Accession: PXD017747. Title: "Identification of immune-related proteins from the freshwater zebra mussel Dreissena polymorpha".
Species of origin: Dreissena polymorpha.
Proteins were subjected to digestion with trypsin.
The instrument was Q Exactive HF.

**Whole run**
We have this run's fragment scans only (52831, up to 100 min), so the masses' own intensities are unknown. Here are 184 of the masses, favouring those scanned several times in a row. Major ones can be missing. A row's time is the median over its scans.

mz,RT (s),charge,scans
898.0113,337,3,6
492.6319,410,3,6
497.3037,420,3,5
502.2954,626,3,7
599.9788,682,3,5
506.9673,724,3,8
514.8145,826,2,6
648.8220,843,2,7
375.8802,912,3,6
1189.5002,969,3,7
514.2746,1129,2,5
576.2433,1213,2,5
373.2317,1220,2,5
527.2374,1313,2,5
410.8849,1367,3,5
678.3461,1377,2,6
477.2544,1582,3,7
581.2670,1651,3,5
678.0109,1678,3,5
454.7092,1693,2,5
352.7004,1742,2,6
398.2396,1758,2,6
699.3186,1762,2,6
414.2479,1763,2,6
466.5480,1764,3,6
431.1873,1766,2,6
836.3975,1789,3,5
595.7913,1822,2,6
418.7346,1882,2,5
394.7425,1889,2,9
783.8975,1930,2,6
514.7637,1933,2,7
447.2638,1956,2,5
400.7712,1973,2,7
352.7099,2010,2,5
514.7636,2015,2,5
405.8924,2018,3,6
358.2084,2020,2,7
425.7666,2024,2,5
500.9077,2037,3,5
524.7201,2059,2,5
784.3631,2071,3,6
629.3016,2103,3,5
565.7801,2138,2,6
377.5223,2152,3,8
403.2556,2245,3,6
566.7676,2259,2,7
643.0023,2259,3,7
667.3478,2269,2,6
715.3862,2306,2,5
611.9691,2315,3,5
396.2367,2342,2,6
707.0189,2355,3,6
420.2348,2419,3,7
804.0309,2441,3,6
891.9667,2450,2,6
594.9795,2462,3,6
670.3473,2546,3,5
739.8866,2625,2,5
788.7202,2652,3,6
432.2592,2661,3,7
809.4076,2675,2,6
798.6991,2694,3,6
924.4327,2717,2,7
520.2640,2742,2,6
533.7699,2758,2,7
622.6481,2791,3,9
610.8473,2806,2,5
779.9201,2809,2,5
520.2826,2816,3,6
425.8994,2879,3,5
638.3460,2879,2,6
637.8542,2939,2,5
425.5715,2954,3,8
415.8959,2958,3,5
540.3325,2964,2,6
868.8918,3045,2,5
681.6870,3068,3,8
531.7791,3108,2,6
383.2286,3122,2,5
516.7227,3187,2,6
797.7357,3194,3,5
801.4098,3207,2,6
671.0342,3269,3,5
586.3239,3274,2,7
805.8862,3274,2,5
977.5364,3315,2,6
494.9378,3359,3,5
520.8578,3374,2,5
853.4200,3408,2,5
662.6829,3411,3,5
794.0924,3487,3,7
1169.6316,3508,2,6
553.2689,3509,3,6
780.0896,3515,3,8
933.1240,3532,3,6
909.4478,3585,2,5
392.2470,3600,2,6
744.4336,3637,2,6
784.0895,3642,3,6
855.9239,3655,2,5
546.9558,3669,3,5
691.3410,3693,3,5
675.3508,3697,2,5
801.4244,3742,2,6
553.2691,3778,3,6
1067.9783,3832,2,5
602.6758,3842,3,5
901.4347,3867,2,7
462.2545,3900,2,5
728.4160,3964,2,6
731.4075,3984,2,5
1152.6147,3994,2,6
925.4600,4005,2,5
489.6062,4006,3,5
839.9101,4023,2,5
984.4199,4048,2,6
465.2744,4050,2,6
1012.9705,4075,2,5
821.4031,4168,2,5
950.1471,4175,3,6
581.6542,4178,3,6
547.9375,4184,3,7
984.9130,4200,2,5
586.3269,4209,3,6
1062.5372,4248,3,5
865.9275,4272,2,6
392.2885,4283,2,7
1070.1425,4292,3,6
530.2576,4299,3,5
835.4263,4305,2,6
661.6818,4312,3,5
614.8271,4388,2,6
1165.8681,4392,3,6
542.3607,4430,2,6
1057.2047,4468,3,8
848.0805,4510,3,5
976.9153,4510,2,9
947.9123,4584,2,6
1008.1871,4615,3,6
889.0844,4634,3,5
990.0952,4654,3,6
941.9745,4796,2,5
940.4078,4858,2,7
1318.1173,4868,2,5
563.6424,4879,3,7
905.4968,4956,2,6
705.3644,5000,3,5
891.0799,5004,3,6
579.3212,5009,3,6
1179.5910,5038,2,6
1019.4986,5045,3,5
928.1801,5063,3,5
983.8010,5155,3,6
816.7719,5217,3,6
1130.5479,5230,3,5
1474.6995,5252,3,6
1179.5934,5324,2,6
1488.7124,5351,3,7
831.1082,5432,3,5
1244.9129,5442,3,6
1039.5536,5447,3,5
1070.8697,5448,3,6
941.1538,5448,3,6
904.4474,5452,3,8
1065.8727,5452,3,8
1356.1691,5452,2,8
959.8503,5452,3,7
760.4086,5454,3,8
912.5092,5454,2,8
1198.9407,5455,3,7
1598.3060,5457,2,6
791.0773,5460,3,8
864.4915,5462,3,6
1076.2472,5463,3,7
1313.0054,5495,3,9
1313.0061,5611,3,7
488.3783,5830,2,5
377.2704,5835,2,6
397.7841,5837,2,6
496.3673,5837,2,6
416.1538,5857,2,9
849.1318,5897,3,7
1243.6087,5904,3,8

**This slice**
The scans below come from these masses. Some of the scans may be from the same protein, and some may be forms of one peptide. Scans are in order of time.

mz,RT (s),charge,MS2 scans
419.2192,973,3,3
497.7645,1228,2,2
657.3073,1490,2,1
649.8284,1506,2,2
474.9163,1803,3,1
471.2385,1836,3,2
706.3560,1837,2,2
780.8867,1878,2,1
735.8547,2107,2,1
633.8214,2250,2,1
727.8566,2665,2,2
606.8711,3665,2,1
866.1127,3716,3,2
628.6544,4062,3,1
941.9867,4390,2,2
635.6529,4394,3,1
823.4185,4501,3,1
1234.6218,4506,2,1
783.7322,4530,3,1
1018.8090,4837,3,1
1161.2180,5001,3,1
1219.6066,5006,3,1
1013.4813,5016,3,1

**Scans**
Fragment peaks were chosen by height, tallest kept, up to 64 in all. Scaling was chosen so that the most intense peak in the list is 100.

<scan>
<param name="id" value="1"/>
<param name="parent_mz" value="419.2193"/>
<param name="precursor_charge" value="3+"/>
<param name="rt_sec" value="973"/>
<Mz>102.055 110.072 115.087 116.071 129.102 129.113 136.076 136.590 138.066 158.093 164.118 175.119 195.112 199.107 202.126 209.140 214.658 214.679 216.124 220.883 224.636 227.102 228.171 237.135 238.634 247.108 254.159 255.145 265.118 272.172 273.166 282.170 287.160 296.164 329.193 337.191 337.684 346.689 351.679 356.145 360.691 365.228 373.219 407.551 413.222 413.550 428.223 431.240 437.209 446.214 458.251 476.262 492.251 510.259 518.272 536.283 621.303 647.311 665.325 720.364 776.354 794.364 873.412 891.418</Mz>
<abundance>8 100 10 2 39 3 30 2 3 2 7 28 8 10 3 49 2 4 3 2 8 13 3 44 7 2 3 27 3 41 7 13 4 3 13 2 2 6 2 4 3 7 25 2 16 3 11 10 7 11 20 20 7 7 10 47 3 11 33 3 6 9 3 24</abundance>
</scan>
What each peak is:
- 175.119: y(1)
- 272.172: y(2)
- 136.590: y(2)(2+)
- 373.219: y(3)
- 536.283: y(4)
- 665.325: y(5)
- 794.364: y(6)
- 891.418: y(7)
- 446.214: y(7)(2+)
- 510.259: y(8)(2+)
- 237.135: b(2)
- 365.228: b(3)
- 296.164: b(5)(2+)
- 720.364: b(6)
- 360.691: b(6)(2+)
- 158.093: y(1)-NH3
- 254.159: y(2)-H2O
- 255.145: y(2)-NH3
- 518.272: y(4)-H2O
- 647.311: y(5)-H2O
- 776.354: y(6)-H2O
- 873.412: y(7)-H2O
- 437.209: y(7)-H2O(2+)
- 287.160: b(5)-H2O(2+)
- 351.679: b(6)-H2O(2+)
- 209.140: a(2)
- 413.222: p-H2O(3+)
- 413.550: p-NH3(3+)
- 199.107: TP internal
- 227.102: PE internal
- 228.171: VK internal
- 247.108: YT-H2O internal
- 265.118: YT internal
- 356.145: PEE internal
- 102.055: immonium E
- 110.072: immonium H
- 129.113: immonium R
- 136.076: immonium Y
Candidate peptides:
1. HVKPEEYTPR (firm)

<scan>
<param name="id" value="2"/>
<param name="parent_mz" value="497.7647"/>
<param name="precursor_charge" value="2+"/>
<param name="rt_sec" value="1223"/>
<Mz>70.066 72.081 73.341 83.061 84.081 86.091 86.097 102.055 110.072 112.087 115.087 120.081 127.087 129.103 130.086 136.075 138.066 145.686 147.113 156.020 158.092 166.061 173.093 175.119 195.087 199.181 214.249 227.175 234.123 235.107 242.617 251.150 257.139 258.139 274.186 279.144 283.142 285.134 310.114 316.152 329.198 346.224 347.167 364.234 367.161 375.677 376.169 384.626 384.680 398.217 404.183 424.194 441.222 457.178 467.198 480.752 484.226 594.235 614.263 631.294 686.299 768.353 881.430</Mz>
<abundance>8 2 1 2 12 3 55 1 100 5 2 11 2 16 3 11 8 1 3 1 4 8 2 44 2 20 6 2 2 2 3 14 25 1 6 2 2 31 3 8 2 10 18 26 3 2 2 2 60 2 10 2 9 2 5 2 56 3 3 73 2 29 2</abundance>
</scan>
What each peak is:
- 175.119: y(1)
- 347.167: y(3)
- 484.226: y(4)
- 242.617: y(4)(2+)
- 631.294: y(5)
- 316.152: y(5)(2+)
- 768.353: y(6)
- 384.680: y(6)(2+)
- 881.430: y(7)
- 441.222: y(7)(2+)
- 227.175: b(2)
- 364.234: b(3)
- 158.092: y(1)-NH3
- 467.198: y(4)-NH3
- 614.263: y(5)-NH3
- 375.677: y(6)-H2O(2+)
- 376.169: y(6)-NH3(2+)
- 346.224: b(3)-H2O
- 199.181: a(2)
- 195.087: HG internal
- 251.150: LH internal
- 257.139: HF-CO internal
- 285.134: HF internal
- 310.114: HGD internal
- 398.217: LHF internal
- 86.097: immonium L/I
- 110.072: immonium H
- 112.087: immonium R-NH3
- 120.081: immonium F
Candidate peptides:
1. LLHFHGDR (firm)

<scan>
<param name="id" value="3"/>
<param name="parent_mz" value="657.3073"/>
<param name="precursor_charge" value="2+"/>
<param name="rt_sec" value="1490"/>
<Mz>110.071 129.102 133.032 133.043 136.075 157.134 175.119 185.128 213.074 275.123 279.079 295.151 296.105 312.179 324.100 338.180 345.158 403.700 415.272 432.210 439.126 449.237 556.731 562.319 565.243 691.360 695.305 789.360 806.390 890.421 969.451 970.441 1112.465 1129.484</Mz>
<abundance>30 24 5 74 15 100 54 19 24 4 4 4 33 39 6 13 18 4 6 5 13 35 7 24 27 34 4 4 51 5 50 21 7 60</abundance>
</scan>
What each peak is:
- 175.119: y(1)
- 312.179: y(2)
- 449.237: y(3)
- 562.319: y(4)
- 691.360: y(5)
- 806.390: y(6)
- 403.700: y(6)(2+)
- 969.451: y(7)
- 1129.484: y(8)
- 565.243: y(8)(2+)
- 185.128: b(2)
- 345.158: b(3)
- 295.151: y(2)-NH3
- 432.210: y(3)-NH3
- 789.360: y(6)-NH3
- 1112.465: y(8)-NH3
- 556.731: y(8)-NH3(2+)
- 157.134: a(2)
- 275.123: HH internal
- 296.105: C(+57.02)Y-CO internal
- 324.100: C(+57.02)Y internal
- 439.126: C(+57.02)YD internal
- 110.071: immonium H
- 133.043: immonium C(cam)
- 136.075: immonium Y
Candidate peptides:
1. AIC(+57.02)YDELHHR (firm)

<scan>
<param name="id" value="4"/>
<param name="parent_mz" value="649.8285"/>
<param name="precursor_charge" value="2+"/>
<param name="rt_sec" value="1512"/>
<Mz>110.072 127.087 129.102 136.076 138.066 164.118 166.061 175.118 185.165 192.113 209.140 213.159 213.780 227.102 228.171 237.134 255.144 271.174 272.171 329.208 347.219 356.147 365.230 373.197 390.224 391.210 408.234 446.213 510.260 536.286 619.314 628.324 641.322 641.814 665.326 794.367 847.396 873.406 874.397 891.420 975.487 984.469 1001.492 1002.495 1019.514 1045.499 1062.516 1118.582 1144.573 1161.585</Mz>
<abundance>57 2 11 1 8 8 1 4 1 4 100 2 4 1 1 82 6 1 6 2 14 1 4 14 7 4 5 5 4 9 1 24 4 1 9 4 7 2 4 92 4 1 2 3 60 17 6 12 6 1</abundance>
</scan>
Relative to scan 1, this peptide measures about 43.01 Da heavier. Recurring here: scan 1's b(2), y(1), y(2), y(4), y(5), y(6), y(7) and y(7)(2+). Moved by the same mass: scan 1's b(3) to 408.234.
What each peak is:
- 175.118: y(1)
- 272.171: y(2)
- 536.286: y(4)
- 665.326: y(5)
- 794.367: y(6)
- 891.420: y(7)
- 446.213: y(7)(2+)
- 1062.516: y(8)
- 1161.585: y(9)
- 237.134: b(2)
- 408.234: b(3)
- 255.144: y(2)-NH3
- 873.406: y(7)-H2O
- 874.397: y(7)-NH3
- 1045.499: y(8)-NH3
- 390.224: b(3)-H2O
- 391.210: b(3)-NH3
- 209.140: a(2)
- 227.102: PE internal
- 271.174: VK(+43.01) internal
- 356.147: PEE internal
- 110.072: immonium H
- 136.076: immonium Y
Candidate peptides:
1. HVK(+43.01)PEEYTPR (fair)
2. (+43.01)-HVKPEEYTPR (speculative)

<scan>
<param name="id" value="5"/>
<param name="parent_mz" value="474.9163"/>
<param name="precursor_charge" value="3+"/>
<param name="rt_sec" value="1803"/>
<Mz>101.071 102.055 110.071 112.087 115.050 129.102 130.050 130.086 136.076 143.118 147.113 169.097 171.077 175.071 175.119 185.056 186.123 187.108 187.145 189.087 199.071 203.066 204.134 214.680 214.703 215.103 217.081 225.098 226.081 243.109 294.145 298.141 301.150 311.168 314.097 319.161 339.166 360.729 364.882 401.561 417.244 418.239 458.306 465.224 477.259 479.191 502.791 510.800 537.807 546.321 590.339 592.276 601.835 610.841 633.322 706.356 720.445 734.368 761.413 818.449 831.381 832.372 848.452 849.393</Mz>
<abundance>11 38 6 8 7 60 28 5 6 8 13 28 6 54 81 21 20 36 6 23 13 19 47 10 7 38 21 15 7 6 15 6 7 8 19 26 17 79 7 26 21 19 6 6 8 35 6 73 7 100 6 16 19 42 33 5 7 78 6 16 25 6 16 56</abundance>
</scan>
What each peak is:
- 175.119: y(1)
- 720.445: y(5)
- 360.729: y(5)(2+)
- 418.239: y(6)(2+)
- 510.800: y(8)(2+)
- 546.321: y(9)(2+)
- 610.841: y(10)(2+)
- 203.066: b(2)
- 465.224: b(9)(2+)
- 477.259: y(3)-NH3
- 590.339: y(4)-NH3
- 818.449: y(6)-NH3
- 537.807: y(9)-NH3(2+)
- 601.835: y(10)-H2O(2+)
- 185.056: b(2)-H2O
- 314.097: b(3)-H2O
- 175.071: a(2)
- 301.150: GKD internal
- 102.055: immonium E
- 112.087: immonium R-NH3
- 136.076: immonium Y
Candidate peptides:
1. DSEAGKDLLYRR (firm)

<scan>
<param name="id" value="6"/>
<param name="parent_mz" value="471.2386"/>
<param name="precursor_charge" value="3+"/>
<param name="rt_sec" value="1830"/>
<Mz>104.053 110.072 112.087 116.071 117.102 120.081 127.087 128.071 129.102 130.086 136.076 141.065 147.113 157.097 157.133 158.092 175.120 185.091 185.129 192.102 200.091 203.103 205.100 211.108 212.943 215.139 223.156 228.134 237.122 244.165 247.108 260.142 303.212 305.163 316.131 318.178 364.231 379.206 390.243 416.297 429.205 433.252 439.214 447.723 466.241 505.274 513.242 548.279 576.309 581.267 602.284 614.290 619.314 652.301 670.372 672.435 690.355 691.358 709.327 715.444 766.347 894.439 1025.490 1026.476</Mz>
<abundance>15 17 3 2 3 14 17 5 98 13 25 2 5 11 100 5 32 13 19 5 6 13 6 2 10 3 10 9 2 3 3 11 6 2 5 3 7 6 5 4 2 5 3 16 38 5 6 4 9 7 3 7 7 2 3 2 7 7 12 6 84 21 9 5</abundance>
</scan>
What each peak is:
- 175.120: y(1)
- 379.206: y(3)
- 466.241: y(4)
- 581.267: y(5)
- 652.301: y(6)
- 709.327: y(7)
- 766.347: y(8)
- 894.439: y(9)
- 447.723: y(9)(2+)
- 1025.490: y(10)
- 513.242: y(10)(2+)
- 614.290: y(12)(2+)
- 185.129: b(2)
- 158.092: y(1)-NH3
- 305.163: y(2)-NH3
- 439.214: y(9)-NH3(2+)
- 157.133: a(2)
- 185.091: TT-H2O internal
- 203.103: TT internal
- 215.139: IT internal
- 260.142: MK internal
- 104.053: immonium M
- 112.087: immonium R-NH3
- 120.081: immonium F
Candidate peptides:
1. AITTMKGGADSGFR (firm)

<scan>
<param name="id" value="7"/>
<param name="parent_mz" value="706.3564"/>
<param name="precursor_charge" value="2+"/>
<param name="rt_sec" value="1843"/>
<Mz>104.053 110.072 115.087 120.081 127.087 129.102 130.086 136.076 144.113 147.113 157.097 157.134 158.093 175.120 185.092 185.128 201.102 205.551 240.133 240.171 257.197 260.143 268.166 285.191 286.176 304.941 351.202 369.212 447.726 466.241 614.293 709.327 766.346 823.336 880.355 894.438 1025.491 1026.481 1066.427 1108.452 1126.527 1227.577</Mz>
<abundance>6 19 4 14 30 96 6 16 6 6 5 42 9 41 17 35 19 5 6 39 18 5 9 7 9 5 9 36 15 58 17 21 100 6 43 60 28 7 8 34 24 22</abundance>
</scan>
Same neutral mass as scan 6, in a different charge state and at about the same time. Shared peaks include that scan's y(1), y(4), y(7), y(8), y(9), y(9)(2+), y(10) and y(12)(2+).
What each peak is:
- 175.120: y(1)
- 466.241: y(4)
- 709.327: y(7)
- 766.346: y(8)
- 894.438: y(9)
- 447.726: y(9)(2+)
- 1025.491: y(10)
- 1126.527: y(11)
- 1227.577: y(12)
- 614.293: y(12)(2+)
- 185.128: b(2)
- 286.176: b(3)
- 158.093: y(1)-NH3
- 268.166: b(3)-H2O
- 369.212: b(4)-H2O
- 157.134: a(2)
- 260.143: MK internal
- 104.053: immonium M
- 120.081: immonium F
Candidate peptides:
1. AITTMKGGADSGFR (firm)

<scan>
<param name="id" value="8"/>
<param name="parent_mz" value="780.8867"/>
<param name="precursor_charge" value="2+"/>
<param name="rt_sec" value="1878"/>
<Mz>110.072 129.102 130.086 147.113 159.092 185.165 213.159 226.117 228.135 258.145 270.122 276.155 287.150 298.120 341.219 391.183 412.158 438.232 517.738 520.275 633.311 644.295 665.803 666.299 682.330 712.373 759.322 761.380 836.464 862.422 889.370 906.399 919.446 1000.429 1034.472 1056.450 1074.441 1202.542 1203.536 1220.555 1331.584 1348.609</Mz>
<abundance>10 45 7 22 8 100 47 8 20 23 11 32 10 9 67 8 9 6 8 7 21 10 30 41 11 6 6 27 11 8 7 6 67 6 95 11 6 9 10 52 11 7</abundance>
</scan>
What each peak is:
- 147.113: y(1)
- 276.155: y(2)
- 391.183: y(3)
- 633.311: y(5)
- 761.380: y(7)
- 862.422: y(8)
- 919.446: y(9)
- 1034.472: y(10)
- 517.738: y(10)(2+)
- 1220.555: y(11)
- 1348.609: y(12)
- 213.159: b(2)
- 341.219: b(3)
- 129.102: y(1)-H2O
- 130.086: y(1)-NH3
- 258.145: y(2)-H2O
- 1202.542: y(11)-H2O
- 1203.536: y(11)-NH3
- 1331.584: y(12)-NH3
- 665.803: y(12)-H2O(2+)
- 666.299: y(12)-NH3(2+)
- 682.330: b(6)-NH3
- 185.165: a(2)
- 228.135: VQ internal
- 159.092: immonium W
Candidate peptides:
1. LVQWN(+0.98)GTGANKDEK (firm)

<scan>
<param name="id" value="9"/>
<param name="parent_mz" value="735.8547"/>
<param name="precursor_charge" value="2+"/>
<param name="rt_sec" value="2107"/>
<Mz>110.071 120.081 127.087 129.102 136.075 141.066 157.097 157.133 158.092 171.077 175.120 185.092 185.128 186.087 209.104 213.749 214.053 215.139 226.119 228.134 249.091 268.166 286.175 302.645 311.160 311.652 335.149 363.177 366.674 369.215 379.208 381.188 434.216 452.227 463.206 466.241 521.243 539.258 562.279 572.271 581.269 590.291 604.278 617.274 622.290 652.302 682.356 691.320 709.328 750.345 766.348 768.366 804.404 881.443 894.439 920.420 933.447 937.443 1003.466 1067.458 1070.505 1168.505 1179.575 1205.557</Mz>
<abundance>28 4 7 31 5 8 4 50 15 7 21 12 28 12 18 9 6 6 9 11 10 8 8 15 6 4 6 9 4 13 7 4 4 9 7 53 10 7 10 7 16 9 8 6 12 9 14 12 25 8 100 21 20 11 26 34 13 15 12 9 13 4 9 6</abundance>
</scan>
Against scan 7, the neutral mass is about 59.00 Da heavier. Recurring here: scan 7's b(2), b(3), y(1), y(4), y(7) and y(8).
What each peak is:
- 175.120: y(1)
- 379.208: y(3)
- 466.241: y(4)
- 581.269: y(5)
- 652.302: y(6)
- 709.328: y(7)
- 766.348: y(8)
- 937.443: y(9)
- 185.128: b(2)
- 286.175: b(3)
- 158.092: y(1)-NH3
- 691.320: y(7)-H2O
- 920.420: y(9)-NH3
- 1067.458: y(10)-NH3
- 1168.505: y(11)-NH3
- 268.166: b(3)-H2O
- 369.215: b(4)-H2O
- 157.133: a(2)
- 186.087: GGA internal
- 215.139: IT internal
- 249.091: TM(+15.99) internal
- 521.243: TTM(+15.99)K(+43.01) internal
- 120.081: immonium F
Candidate peptides:
1. AITTM(+15.99)K(+43.01)GGADSGFR (good)

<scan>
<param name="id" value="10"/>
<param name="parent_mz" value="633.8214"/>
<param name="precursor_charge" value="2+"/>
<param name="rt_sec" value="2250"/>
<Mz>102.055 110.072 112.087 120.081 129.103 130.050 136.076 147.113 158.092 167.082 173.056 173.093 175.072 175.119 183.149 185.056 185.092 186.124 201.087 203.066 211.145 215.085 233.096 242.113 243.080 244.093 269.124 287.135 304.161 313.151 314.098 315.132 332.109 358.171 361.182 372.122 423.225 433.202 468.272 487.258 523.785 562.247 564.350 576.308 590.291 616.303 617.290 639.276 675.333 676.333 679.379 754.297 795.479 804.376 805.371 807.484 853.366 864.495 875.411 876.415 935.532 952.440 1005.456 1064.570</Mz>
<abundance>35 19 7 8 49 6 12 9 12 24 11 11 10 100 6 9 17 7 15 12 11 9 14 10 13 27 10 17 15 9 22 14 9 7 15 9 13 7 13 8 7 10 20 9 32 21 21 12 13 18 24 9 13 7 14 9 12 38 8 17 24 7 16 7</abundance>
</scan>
Relative to scan 5, this peptide measures about 156.10 Da lighter. The peaks in common include scan 5's b(2) and y(1). Shifted by that mass, divided by the ion's charge: scan 5's y(5) to 564.350 (y(4) here), y(9)(2+) to 468.272 (y(8)(2+) here).
What each peak is:
- 175.119: y(1)
- 564.350: y(4)
- 679.379: y(5)
- 864.495: y(7)
- 935.532: y(8)
- 468.272: y(8)(2+)
- 1064.570: y(9)
- 576.308: y(10)(2+)
- 203.066: b(2)
- 332.109: b(3)
- 158.092: y(1)-NH3
- 523.785: y(9)-H2O(2+)
- 185.056: b(2)-H2O
- 314.098: b(3)-H2O
- 175.072: a(2)
- 102.055: immonium E
- 112.087: immonium R-NH3
- 136.076: immonium Y
Candidate peptides:
1. DSEAGKDLLYR (firm)
Likely interfering peptide: EMEAELEEER [z=2] - y(2) 304.161, y(3) 433.202, y(4) 562.247, y(5) 675.333, y(6) 804.376, y(7) 875.411

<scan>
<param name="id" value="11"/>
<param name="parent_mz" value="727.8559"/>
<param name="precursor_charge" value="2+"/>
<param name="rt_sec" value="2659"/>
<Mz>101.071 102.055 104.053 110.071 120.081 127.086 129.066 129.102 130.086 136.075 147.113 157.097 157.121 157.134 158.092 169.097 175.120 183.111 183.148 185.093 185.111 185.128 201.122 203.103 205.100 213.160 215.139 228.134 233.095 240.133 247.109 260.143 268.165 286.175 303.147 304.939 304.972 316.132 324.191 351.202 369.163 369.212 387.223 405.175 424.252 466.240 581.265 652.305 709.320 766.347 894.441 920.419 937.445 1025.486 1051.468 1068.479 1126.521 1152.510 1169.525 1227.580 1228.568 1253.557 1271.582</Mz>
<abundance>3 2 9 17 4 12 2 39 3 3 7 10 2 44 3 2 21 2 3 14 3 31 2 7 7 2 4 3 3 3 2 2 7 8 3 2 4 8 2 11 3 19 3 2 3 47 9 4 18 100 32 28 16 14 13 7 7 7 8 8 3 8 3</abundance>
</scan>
Compared with scan 9, the neutral mass is about 16.00 Da lighter. The peaks in common include scan 9's b(3), y(1), y(4), y(5), y(6), y(7), y(8) and y(9).
What each peak is:
- 175.120: y(1)
- 466.240: y(4)
- 581.265: y(5)
- 652.305: y(6)
- 709.320: y(7)
- 766.347: y(8)
- 937.445: y(9)
- 1068.479: y(10)
- 1169.525: y(11)
- 185.128: b(2)
- 286.175: b(3)
- 387.223: b(4)
- 158.092: y(1)-NH3
- 920.419: y(9)-NH3
- 1051.468: y(10)-NH3
- 1152.510: y(11)-NH3
- 1253.557: y(12)-NH3
- 268.165: b(3)-H2O
- 369.212: b(4)-H2O
- 157.134: a(2)
- 101.071: GA-CO internal
- 129.066: GA internal
- 185.093: TT-H2O internal
- 203.103: TT internal
- 205.100: TM-CO internal
- 215.139: IT internal
- 233.095: TM internal
- 303.147: MK(+43.01) internal
- 104.053: immonium M
- 120.081: immonium F
Candidate peptides:
1. AITTMK(+43.01)GGADSGFR (good)

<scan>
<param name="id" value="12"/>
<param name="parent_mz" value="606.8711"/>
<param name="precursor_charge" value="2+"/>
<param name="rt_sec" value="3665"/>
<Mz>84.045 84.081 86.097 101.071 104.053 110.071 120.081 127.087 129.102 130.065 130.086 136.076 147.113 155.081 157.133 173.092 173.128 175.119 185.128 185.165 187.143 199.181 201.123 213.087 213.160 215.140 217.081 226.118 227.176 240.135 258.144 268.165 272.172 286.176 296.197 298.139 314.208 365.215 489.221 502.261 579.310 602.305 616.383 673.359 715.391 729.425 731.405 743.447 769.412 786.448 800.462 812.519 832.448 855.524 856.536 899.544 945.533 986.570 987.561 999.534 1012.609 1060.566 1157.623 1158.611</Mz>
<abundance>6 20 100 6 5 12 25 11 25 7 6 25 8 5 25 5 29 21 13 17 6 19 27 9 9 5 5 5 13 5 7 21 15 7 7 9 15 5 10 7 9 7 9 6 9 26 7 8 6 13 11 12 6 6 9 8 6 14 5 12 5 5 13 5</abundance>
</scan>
What each peak is:
- 175.119: y(1)
- 272.172: y(2)
- 502.261: y(4)
- 673.359: y(5)
- 786.448: y(6)
- 899.544: y(7)
- 1012.609: y(8)
- 201.123: b(2)
- 314.208: b(3)
- 812.519: b(7)
- 769.412: y(6)-NH3
- 296.197: b(3)-H2O
- 173.128: a(2)
- 84.045: immonium E-H2O
- 86.097: immonium L/I
Candidate peptides:
1. SILILK(+43.01)TEPR (good)

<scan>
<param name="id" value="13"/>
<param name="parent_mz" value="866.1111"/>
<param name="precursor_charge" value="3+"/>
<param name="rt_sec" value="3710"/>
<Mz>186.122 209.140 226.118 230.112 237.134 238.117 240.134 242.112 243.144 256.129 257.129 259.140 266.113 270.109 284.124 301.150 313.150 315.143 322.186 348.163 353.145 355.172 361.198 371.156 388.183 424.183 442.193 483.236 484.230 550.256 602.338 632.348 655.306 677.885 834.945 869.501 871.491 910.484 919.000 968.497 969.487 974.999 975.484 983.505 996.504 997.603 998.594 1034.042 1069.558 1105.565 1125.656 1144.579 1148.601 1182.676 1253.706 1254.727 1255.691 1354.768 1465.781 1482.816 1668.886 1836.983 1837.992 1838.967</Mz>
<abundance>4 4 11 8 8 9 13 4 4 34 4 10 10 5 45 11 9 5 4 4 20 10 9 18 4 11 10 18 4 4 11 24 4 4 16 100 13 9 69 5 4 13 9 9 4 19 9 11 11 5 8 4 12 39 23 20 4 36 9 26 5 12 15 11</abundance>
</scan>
What each peak is:
- 361.198: y(2)
- 602.338: y(4)
- 869.501: y(7)
- 997.603: y(8)
- 1125.656: y(9)
- 1182.676: y(10)
- 1253.706: y(11)
- 1354.768: y(12)
- 677.885: y(12)(2+)
- 1482.816: y(13)
- 1668.886: y(14)
- 834.945: y(14)(2+)
- 1836.983: y(16)
- 919.000: y(16)(2+)
- 983.505: y(17)(2+)
- 1034.042: y(18)(2+)
- 1069.558: y(19)(2+)
- 1148.601: y(21)(2+)
- 301.150: b(2)
- 388.183: b(3)
- 230.112: b(4)(2+)
- 1465.781: y(13)-NH3
- 910.484: y(16)-NH3(2+)
- 974.999: y(17)-NH3(2+)
- 284.124: b(2)-NH3
- 371.156: b(3)-NH3
- 442.193: b(4)-NH3
- 315.143: WQ internal
- 483.236: PAWQ internal
- 1837.992: y(16) iso1
Candidate peptides:
1. K(+43.01)ESAATEPAWQTAGQKPGLQIWR (good)

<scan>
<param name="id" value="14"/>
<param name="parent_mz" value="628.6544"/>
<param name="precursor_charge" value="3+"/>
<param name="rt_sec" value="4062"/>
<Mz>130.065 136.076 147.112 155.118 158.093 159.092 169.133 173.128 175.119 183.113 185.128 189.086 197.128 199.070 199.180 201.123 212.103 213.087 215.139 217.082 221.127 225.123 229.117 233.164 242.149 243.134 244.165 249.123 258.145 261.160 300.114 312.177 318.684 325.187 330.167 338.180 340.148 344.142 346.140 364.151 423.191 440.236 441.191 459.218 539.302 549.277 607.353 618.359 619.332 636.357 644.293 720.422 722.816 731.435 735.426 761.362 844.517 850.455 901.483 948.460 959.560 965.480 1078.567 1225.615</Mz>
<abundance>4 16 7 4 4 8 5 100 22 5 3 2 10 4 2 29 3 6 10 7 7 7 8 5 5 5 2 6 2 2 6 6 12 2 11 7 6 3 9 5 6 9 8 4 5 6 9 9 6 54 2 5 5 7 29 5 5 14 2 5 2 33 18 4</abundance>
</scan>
What each peak is:
- 175.119: y(1)
- 312.177: y(2)
- 440.236: y(3)
- 539.302: y(4)
- 636.357: y(5)
- 318.684: y(5)(2+)
- 735.426: y(6)
- 850.455: y(7)
- 965.480: y(8)
- 1078.567: y(9)
- 201.123: b(2)
- 330.167: b(3)
- 158.093: y(1)-NH3
- 619.332: y(5)-NH3
- 948.460: y(8)-NH3
- 183.113: b(2)-H2O
- 173.128: a(2)
- 169.133: VP-CO internal
- 189.086: DT-CO internal
- 197.128: VP internal
- 199.070: DT-H2O internal
- 215.139: EL-CO internal
- 217.082: DT internal
- 221.127: TF-CO internal
- 225.123: EL-H2O internal
- 229.117: VE internal
- 233.164: FL-CO internal
- 243.134: EL internal
- 249.123: TF internal
- 261.160: FL internal
- 325.187: PVQ internal
- 344.142: LN(+0.98)D internal
- 346.140: DTF-H2O internal
- 364.151: DTF internal
Candidate peptides:
1. TVELDTFLN(+0.98)DVPVQHR (firm)

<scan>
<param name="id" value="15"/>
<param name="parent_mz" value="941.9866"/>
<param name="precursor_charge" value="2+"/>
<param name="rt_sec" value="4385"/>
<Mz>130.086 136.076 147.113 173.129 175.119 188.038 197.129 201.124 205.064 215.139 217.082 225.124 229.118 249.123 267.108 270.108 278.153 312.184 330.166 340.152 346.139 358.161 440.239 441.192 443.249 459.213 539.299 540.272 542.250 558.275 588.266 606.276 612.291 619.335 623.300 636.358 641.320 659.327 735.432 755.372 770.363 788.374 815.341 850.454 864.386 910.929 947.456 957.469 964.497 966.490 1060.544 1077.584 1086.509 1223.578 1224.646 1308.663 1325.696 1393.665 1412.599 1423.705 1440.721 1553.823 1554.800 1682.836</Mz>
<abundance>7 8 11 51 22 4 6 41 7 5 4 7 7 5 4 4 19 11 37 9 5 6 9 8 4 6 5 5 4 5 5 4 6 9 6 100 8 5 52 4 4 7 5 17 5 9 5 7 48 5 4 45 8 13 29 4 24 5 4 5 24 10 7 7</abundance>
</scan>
Compared with scan 14, this peptide measures about 0.98 Da lighter. Recurring here: that scan's b(2), b(3), y(1), y(3), y(4), y(5), y(6) and y(7). Moved by the same mass: scan 14's y(8) to 964.497, y(9) to 1077.584.
What each peak is:
- 175.119: y(1)
- 440.239: y(3)
- 539.299: y(4)
- 636.358: y(5)
- 735.432: y(6)
- 850.454: y(7)
- 964.497: y(8)
- 1077.584: y(9)
- 1224.646: y(10)
- 1325.696: y(11)
- 1440.721: y(12)
- 1553.823: y(13)
- 1682.836: y(14)
- 201.124: b(2)
- 330.166: b(3)
- 443.249: b(4)
- 558.275: b(5)
- 659.327: b(6)
- 619.335: y(5)-NH3
- 947.456: y(8)-NH3
- 1060.544: y(9)-NH3
- 1308.663: y(11)-NH3
- 1423.705: y(12)-NH3
- 540.272: b(5)-H2O
- 641.320: b(6)-H2O
- 788.374: b(7)-H2O
- 173.129: a(2)
- 197.129: VP internal
- 217.082: DT internal
- 229.118: VE internal
- 249.123: TF internal
- 340.152: ELD-H2O internal
- 358.161: ELD internal
Candidate peptides:
1. TVELDTFLNDVPVQHR (firm)

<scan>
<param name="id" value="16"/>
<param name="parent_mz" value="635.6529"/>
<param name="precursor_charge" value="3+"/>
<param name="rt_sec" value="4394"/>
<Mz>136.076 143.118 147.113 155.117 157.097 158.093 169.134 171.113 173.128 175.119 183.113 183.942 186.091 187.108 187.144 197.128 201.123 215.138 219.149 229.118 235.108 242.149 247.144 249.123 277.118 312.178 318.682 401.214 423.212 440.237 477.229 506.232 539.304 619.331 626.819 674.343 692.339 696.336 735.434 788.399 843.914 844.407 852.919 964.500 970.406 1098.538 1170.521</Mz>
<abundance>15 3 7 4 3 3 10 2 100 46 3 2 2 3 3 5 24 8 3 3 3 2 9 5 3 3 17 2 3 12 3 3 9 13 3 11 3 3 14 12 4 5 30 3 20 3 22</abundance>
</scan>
Against scan 15, this peptide measures about 21.98 Da heavier. The peaks in common include scan 15's b(2), y(1), y(3), y(4) and y(8).
What each peak is:
- 175.119: y(1)
- 312.178: y(2)
- 440.237: y(3)
- 539.304: y(4)
- 318.682: y(5)(2+)
- 964.500: y(8)
- 788.399: y(13)(2+)
- 852.919: y(14)(2+)
- 201.123: b(2)
- 1170.521: b(10)
- 158.093: y(1)-NH3
- 423.212: y(3)-NH3
- 619.331: y(5)-NH3
- 843.914: y(14)-H2O(2+)
- 844.407: y(14)-NH3(2+)
- 183.113: b(2)-H2O
- 173.128: a(2)
- 169.134: VP-CO internal
- 197.128: VP internal
- 229.118: VE internal
- 249.123: TF internal
Candidate peptides:
1. TVELDTFLNDVPVQHR and a sodium ion in place of a proton (+21.982 Da), position not fixed by the fragments (good)

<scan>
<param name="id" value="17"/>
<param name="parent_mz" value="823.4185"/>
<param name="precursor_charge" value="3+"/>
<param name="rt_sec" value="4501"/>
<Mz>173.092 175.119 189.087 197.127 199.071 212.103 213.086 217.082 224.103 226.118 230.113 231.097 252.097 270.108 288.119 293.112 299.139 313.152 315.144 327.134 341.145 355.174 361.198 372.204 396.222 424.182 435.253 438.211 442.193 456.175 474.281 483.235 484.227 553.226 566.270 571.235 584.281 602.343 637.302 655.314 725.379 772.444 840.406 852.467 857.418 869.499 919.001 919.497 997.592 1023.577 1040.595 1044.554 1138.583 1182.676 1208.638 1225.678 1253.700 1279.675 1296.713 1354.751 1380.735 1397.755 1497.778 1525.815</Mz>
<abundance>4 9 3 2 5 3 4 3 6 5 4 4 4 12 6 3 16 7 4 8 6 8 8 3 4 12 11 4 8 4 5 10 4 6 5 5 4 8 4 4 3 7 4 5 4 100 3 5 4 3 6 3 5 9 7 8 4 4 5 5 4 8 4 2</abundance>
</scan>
Relative to scan 13, this peptide measures about 128.08 Da lighter. Shared peaks include scan 13's y(2), y(4) and y(7).
What each peak is:
- 175.119: y(1)
- 361.198: y(2)
- 474.281: y(3)
- 602.343: y(4)
- 772.444: y(6)
- 869.499: y(7)
- 435.253: y(7)(2+)
- 1040.595: y(8)
- 1225.678: y(10)
- 1296.713: y(11)
- 1397.755: y(12)
- 1525.815: y(13)
- 217.082: b(2)
- 288.119: b(3)
- 852.467: y(7)-NH3
- 1023.577: y(8)-NH3
- 1208.638: y(10)-NH3
- 1279.675: y(11)-NH3
- 1380.735: y(12)-NH3
- 199.071: b(2)-H2O
- 270.108: b(3)-H2O
- 341.145: b(4)-H2O
- 442.193: b(5)-H2O
- 571.235: b(6)-H2O
- 189.087: a(2)
- 173.092: AT internal
- 212.103: QT-H2O internal
- 213.086: TE-H2O internal
- 230.113: QT internal
- 231.097: TE internal
- 315.144: WQ internal
- 355.174: PAW internal
- 396.222: PGLQ internal
- 483.235: PAWQ internal
- 584.281: PAWQT internal
Candidate peptides:
1. ESAATEPAWQTAGQK(+43.01)PGLQIWR (good)

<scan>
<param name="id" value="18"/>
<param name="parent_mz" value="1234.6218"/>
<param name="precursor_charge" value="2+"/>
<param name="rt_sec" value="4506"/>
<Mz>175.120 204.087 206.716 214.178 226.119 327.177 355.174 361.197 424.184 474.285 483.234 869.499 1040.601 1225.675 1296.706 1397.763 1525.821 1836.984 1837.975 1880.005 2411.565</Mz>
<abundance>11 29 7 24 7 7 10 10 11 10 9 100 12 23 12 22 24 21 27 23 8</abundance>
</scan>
What each peak is:
- 175.120: y(1)
- 361.197: y(2)
- 474.285: y(3)
- 869.499: y(7)
- 1040.601: y(8)
- 1225.675: y(10)
- 1296.706: y(11)
- 1397.763: y(12)
- 1525.821: y(13)
- 1880.005: y(16)
- 355.174: PAW internal
- 483.234: PAWQ internal
Candidate peptides:
1. ESAATEPAWQTAGQK(+43.01)PGLQIWR (tentative)

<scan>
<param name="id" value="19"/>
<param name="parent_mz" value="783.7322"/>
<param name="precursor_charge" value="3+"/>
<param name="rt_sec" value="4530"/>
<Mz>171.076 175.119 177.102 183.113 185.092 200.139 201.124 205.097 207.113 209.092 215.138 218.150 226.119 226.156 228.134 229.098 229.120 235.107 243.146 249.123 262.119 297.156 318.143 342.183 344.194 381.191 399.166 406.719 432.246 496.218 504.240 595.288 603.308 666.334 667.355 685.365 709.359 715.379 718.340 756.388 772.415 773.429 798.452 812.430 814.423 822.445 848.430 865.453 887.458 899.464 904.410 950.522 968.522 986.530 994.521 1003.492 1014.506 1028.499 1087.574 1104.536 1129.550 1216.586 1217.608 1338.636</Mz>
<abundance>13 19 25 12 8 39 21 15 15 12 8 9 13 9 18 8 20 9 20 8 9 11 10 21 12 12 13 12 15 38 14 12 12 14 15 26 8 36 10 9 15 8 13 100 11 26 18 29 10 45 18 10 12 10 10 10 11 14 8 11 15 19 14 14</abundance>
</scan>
What each peak is:
- 218.150: y(2)
- 432.246: y(4)
- 715.379: y(6)
- 812.430: y(7)
- 406.719: y(7)(2+)
- 899.464: y(8)
- 1028.499: y(9)
- 1129.550: y(10)
- 1216.586: y(11)
- 1003.492: y(18)(2+)
- 243.146: b(2)
- 344.194: b(3)
- 685.365: b(6)
- 798.452: b(7)
- 986.530: b(9)
- 200.139: y(2)-H2O
- 201.124: y(2)-NH3
- 226.119: b(2)-NH3
- 667.355: b(6)-H2O
- 968.522: b(9)-H2O
- 342.183: PML internal
- 381.191: PPW internal
- 399.166: PWD internal
- 496.218: PPWD internal
- 595.288: PPWDV internal
Candidate peptides:
1. NKTPMLLTSFSTESPPWDVAK (firm)

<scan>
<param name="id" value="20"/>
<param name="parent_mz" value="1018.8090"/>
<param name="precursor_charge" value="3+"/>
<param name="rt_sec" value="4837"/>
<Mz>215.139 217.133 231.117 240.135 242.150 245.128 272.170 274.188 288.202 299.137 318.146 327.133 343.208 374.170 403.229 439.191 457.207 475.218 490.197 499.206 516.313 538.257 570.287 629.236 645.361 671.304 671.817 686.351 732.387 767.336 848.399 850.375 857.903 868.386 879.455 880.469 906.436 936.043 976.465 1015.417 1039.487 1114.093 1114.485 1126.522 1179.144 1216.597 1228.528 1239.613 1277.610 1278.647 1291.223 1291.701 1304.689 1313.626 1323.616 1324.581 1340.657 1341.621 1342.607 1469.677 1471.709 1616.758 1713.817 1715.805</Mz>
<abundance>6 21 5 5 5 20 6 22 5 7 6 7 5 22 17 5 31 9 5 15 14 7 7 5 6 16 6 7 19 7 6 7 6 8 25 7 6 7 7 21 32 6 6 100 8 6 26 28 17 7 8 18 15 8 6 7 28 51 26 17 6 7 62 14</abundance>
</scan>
What each peak is:
- 274.188: y(2)
- 403.229: y(3)
- 516.313: y(4)
- 645.361: y(5)
- 732.387: y(6)
- 879.455: y(7)
- 1039.487: y(8)
- 1126.522: y(9)
- 1239.613: y(10)
- 1340.657: y(11)
- 1469.677: y(12)
- 1616.758: y(13)
- 1713.817: y(14)
- 439.191: b(4)
- 538.257: b(5)
- 767.336: b(7)
- 868.386: b(8)
- 1015.417: b(9)
- 1114.485: b(10)
- 1228.528: b(11)
- 1341.621: b(12)
- 671.304: b(12)(2+)
- 857.903: b(15)(2+)
- 848.399: y(14)-H2O(2+)
- 318.146: b(6)-H2O(2+)
- 850.375: b(8)-H2O
- 499.206: b(9)-H2O(2+)
- 1277.610: b(12)-CH4SO
- 1323.616: b(12)-H2O
- 1324.581: b(12)-NH3
- 1313.626: a(12)
- 215.139: TL internal
- 217.133: PF-CO internal
- 245.128: PF internal
- 374.170: PFE internal
- 475.218: PFET internal
Candidate peptides:
1. TAEHVDNTM(+15.99)VNLPFETLSC(+57.02)FSEIEVR (firm)

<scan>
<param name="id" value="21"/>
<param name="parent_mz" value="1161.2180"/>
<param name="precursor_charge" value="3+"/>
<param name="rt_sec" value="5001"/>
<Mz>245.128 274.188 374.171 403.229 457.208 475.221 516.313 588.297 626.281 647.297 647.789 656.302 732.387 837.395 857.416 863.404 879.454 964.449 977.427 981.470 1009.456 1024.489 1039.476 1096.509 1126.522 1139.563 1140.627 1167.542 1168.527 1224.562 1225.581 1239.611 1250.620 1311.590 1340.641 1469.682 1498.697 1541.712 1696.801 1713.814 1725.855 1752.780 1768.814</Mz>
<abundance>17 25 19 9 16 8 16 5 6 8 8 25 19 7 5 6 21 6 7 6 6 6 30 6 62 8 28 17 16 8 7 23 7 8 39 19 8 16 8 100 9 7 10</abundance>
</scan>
Relative to scan 20, the neutral mass is about 427.23 Da heavier. Shared peaks include scan 20's y(6), y(7), y(8), y(9), y(10), y(11), y(12) and y(14). Shifted by that mass: scan 20's b(10) to 1541.712 (b(14) here), b(12) to 1768.814 (b(16) here).
What each peak is:
- 274.188: y(2)
- 403.229: y(3)
- 516.313: y(4)
- 732.387: y(6)
- 879.454: y(7)
- 1039.476: y(8)
- 1126.522: y(9)
- 1239.611: y(10)
- 1340.641: y(11)
- 1469.682: y(12)
- 1713.814: y(14)
- 857.416: y(14)(2+)
- 981.470: b(9)
- 1096.509: b(10)
- 1311.590: b(12)
- 656.302: b(12)(2+)
- 1541.712: b(14)
- 1768.814: b(16)
- 1696.801: y(14)-NH3
- 964.449: b(9)-NH3
- 647.297: b(12)-H2O(2+)
- 647.789: b(12)-NH3(2+)
- 245.128: a(3)
- 374.171: PFE internal
- 475.221: PFET internal
- 588.297: PFETL internal
Candidate peptides:
1. SNAK(+43.01)TAEHVDNTMVNLPFETLSC(+57.02)FSEIEVR (good)

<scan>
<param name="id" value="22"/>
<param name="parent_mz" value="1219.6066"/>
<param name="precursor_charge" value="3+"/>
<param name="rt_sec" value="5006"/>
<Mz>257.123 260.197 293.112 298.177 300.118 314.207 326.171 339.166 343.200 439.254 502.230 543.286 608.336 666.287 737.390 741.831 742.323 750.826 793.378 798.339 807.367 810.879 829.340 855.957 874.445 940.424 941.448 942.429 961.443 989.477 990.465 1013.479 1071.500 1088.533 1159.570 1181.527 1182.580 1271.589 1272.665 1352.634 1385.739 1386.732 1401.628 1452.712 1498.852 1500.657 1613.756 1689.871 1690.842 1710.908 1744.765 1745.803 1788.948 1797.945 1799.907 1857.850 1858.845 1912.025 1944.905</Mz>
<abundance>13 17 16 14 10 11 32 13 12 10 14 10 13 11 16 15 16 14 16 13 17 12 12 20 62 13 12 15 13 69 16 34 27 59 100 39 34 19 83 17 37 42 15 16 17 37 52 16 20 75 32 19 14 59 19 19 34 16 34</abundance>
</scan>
What each peak is:
- 260.197: y(2)
- 608.336: y(5)
- 737.390: y(6)
- 874.445: y(7)
- 989.477: y(8)
- 1088.533: y(9)
- 1159.570: y(10)
- 1272.665: y(11)
- 1385.739: y(12)
- 1498.852: y(13)
- 1710.908: y(15)
- 855.957: y(15)(2+)
- 1797.945: y(16)
- 343.200: b(3)
- 1181.527: b(10)
- 1500.657: b(13)
- 750.826: b(13)(2+)
- 1613.756: b(14)
- 807.367: b(14)(2+)
- 1744.765: b(15)
- 1857.850: b(16)
- 1944.905: b(17)
- 314.207: y(3)-NH3
- 1071.500: y(9)-NH3
- 326.171: b(3)-NH3
- 741.831: b(13)-H2O(2+)
- 742.323: b(13)-NH3(2+)
- 298.177: LSP internal
- 300.118: SPD internal
- 439.254: PDLL internal
- 1386.732: y(12) iso1
- 1858.845: b(16) iso1
Candidate peptides:
1. TLQDSEPC(+57.02)HITSMLMLSPDLLLAVDHENYAIK selected as M+2 (firm)

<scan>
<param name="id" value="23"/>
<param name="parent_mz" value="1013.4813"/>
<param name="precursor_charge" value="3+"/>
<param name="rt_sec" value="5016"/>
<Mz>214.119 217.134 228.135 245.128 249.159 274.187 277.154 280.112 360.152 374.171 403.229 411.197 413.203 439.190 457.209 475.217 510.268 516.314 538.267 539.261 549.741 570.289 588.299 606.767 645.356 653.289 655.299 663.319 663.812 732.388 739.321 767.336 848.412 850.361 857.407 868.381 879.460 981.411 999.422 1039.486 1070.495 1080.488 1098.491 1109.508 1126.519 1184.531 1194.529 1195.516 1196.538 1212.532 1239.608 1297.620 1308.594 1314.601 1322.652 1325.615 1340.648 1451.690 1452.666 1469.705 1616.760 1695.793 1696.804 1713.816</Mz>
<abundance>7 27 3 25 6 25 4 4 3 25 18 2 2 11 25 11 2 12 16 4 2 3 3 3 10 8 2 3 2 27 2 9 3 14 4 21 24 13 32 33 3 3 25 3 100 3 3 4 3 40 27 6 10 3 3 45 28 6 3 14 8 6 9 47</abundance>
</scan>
Relative to scan 20, the neutral mass is about 15.98 Da lighter. Shared peaks include that scan's y(7), y(8), y(9), y(10), y(11), y(12), y(13) and y(14). Moved by the same mass, divided by the ion's charge: scan 20's b(9) to 999.422, b(10) to 1098.491, b(11) to 1212.532, b(12) to 1325.615, b(12)(2+) to 663.319.
What each peak is:
- 274.187: y(2)
- 403.229: y(3)
- 516.314: y(4)
- 645.356: y(5)
- 732.388: y(6)
- 879.460: y(7)
- 1039.486: y(8)
- 1126.519: y(9)
- 1239.608: y(10)
- 1340.648: y(11)
- 1469.705: y(12)
- 1616.760: y(13)
- 1713.816: y(14)
- 857.407: y(14)(2+)
- 439.190: b(4)
- 538.267: b(5)
- 653.289: b(6)
- 767.336: b(7)
- 868.381: b(8)
- 999.422: b(9)
- 1098.491: b(10)
- 549.741: b(10)(2+)
- 1212.532: b(11)
- 606.767: b(11)(2+)
- 1325.615: b(12)
- 663.319: b(12)(2+)
- 1080.488: b(19)(2+)
- 1322.652: y(11)-H2O
- 1451.690: y(12)-H2O
- 1452.666: y(12)-NH3
- 1695.793: y(14)-H2O
- 1696.804: y(14)-NH3
- 848.412: y(14)-H2O(2+)
- 850.361: b(8)-H2O
- 981.411: b(9)-H2O
- 1194.529: b(11)-H2O
- 1195.516: b(11)-NH3
- 1308.594: b(12)-NH3
- 411.197: a(4)
- 510.268: a(5)
- 1070.495: a(10)
- 1184.531: a(11)
- 1297.620: a(12)
- 214.119: VN internal
- 217.134: PF-CO internal
- 228.135: NL internal
- 245.128: PF internal
- 374.171: PFE internal
- 475.217: PFET internal
- 588.299: PFETL internal
Candidate peptides:
1. TAEHVDNTMVNLPFETLSC(+57.02)FSEIEVR (firm)

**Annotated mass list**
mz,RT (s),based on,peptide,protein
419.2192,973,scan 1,HVKPEEYTPR,Actin-modulator (A0A9D4GPX7)
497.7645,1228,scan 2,LLHFHGDR,Actin-modulator (A0A9D4GPX7)
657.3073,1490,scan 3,AIC(+57.02)YDELHHR,Uncharacterized protein (A0A9D4KM63)
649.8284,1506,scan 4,HVK(+43.01)PEEYTPR (site uncertain),Actin-modulator (A0A9D4GPX7)
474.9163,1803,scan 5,DSEAGKDLLYRR,Sorting nexin/Vps5-like C-terminal domain-containing protein (A0A9D4R6S2)
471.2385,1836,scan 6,AITTMKGGADSGFR,Actin-modulator (A0A9D4GPX7)
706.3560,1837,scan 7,AITTMKGGADSGFR,Actin-modulator (A0A9D4GPX7)
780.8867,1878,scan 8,LVQWN(+0.98)GTGANKDEK,Actin-modulator (A0A9D4GPX7)
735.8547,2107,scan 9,AITTM(+15.99)K(+43.01)GGADSGFR,Actin-modulator (A0A9D4GPX7)
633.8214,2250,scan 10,DSEAGKDLLYR,Sorting nexin/Vps5-like C-terminal domain-containing protein (A0A9D4R6S2)
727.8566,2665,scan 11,AITTMK(+43.01)GGADSGFR,Actin-modulator (A0A9D4GPX7)
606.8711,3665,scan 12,SILILK(+43.01)TEPR,Uncharacterized protein (A0A9D4KM63)
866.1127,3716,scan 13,K(+43.01)ESAATEPAWQTAGQKPGLQIWR,a variant or close relative of Actin-modulator (A0A9D4GPX7)
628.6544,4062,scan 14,TVELDTFLN(+0.98)DVPVQHR,Actin-modulator (A0A9D4GPX7)
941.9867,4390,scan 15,TVELDTFLNDVPVQHR,Actin-modulator (A0A9D4GPX7)
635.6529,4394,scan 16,"TVELDTFLNDVPVQHR and a sodium ion in place of a proton (+21.982 Da), position not fixed by the fragments",Actin-modulator (A0A9D4GPX7)
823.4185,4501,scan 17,ESAATEPAWQTAGQK(+43.01)PGLQIWR,a variant or close relative of Actin-modulator (A0A9D4GPX7)
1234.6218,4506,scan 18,ESAATEPAWQTAGQK(+43.01)PGLQIWR (only a guess),"a variant or close relative of Actin-modulator (A0A9D4GPX7), if the peptide is right"
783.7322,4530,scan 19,NKTPMLLTSFSTESPPWDVAK,Uncharacterized protein (A0A9D4KM63)
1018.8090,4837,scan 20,TAEHVDNTM(+15.99)VNLPFETLSC(+57.02)FSEIEVR,Uncharacterized protein (A0A9D4KM63)
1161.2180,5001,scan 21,SNAK(+43.01)TAEHVDNTMVNLPFETLSC(+57.02)FSEIEVR,Uncharacterized protein (A0A9D4KM63)
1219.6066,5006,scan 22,TLQDSEPC(+57.02)HITSMLMLSPDLLLAVDHENYAIK selected as M+2,Uncharacterized protein (A0A9D4KM63)
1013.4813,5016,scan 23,TAEHVDNTMVNLPFETLSC(+57.02)FSEIEVR,Uncharacterized protein (A0A9D4KM63)

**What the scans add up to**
- Scans 1, 2, 4, 6, 7, 8, 9, 11, 13, 14, 15, 16 and 17: 7 peptides of Actin-modulator (DPMN_121119, A0A9D4GPX7) or of its close relatives. Scan 18 may belong here too.
- Scans 3, 12, 19, 20, 21, 22 and 23: 6 peptides of Uncharacterized protein (DPMN_115292, A0A9D4KM63). These scans cover residues 14-75, 82-102, 117-126 and 286-295 of its 319 residues.
- Scans 5 and 10: 2 peptides of Sorting nexin/Vps5-like C-terminal domain-containing protein (DPMN_098889, A0A9D4R6S2). These scans cover residues 130-141 of its 234 residues.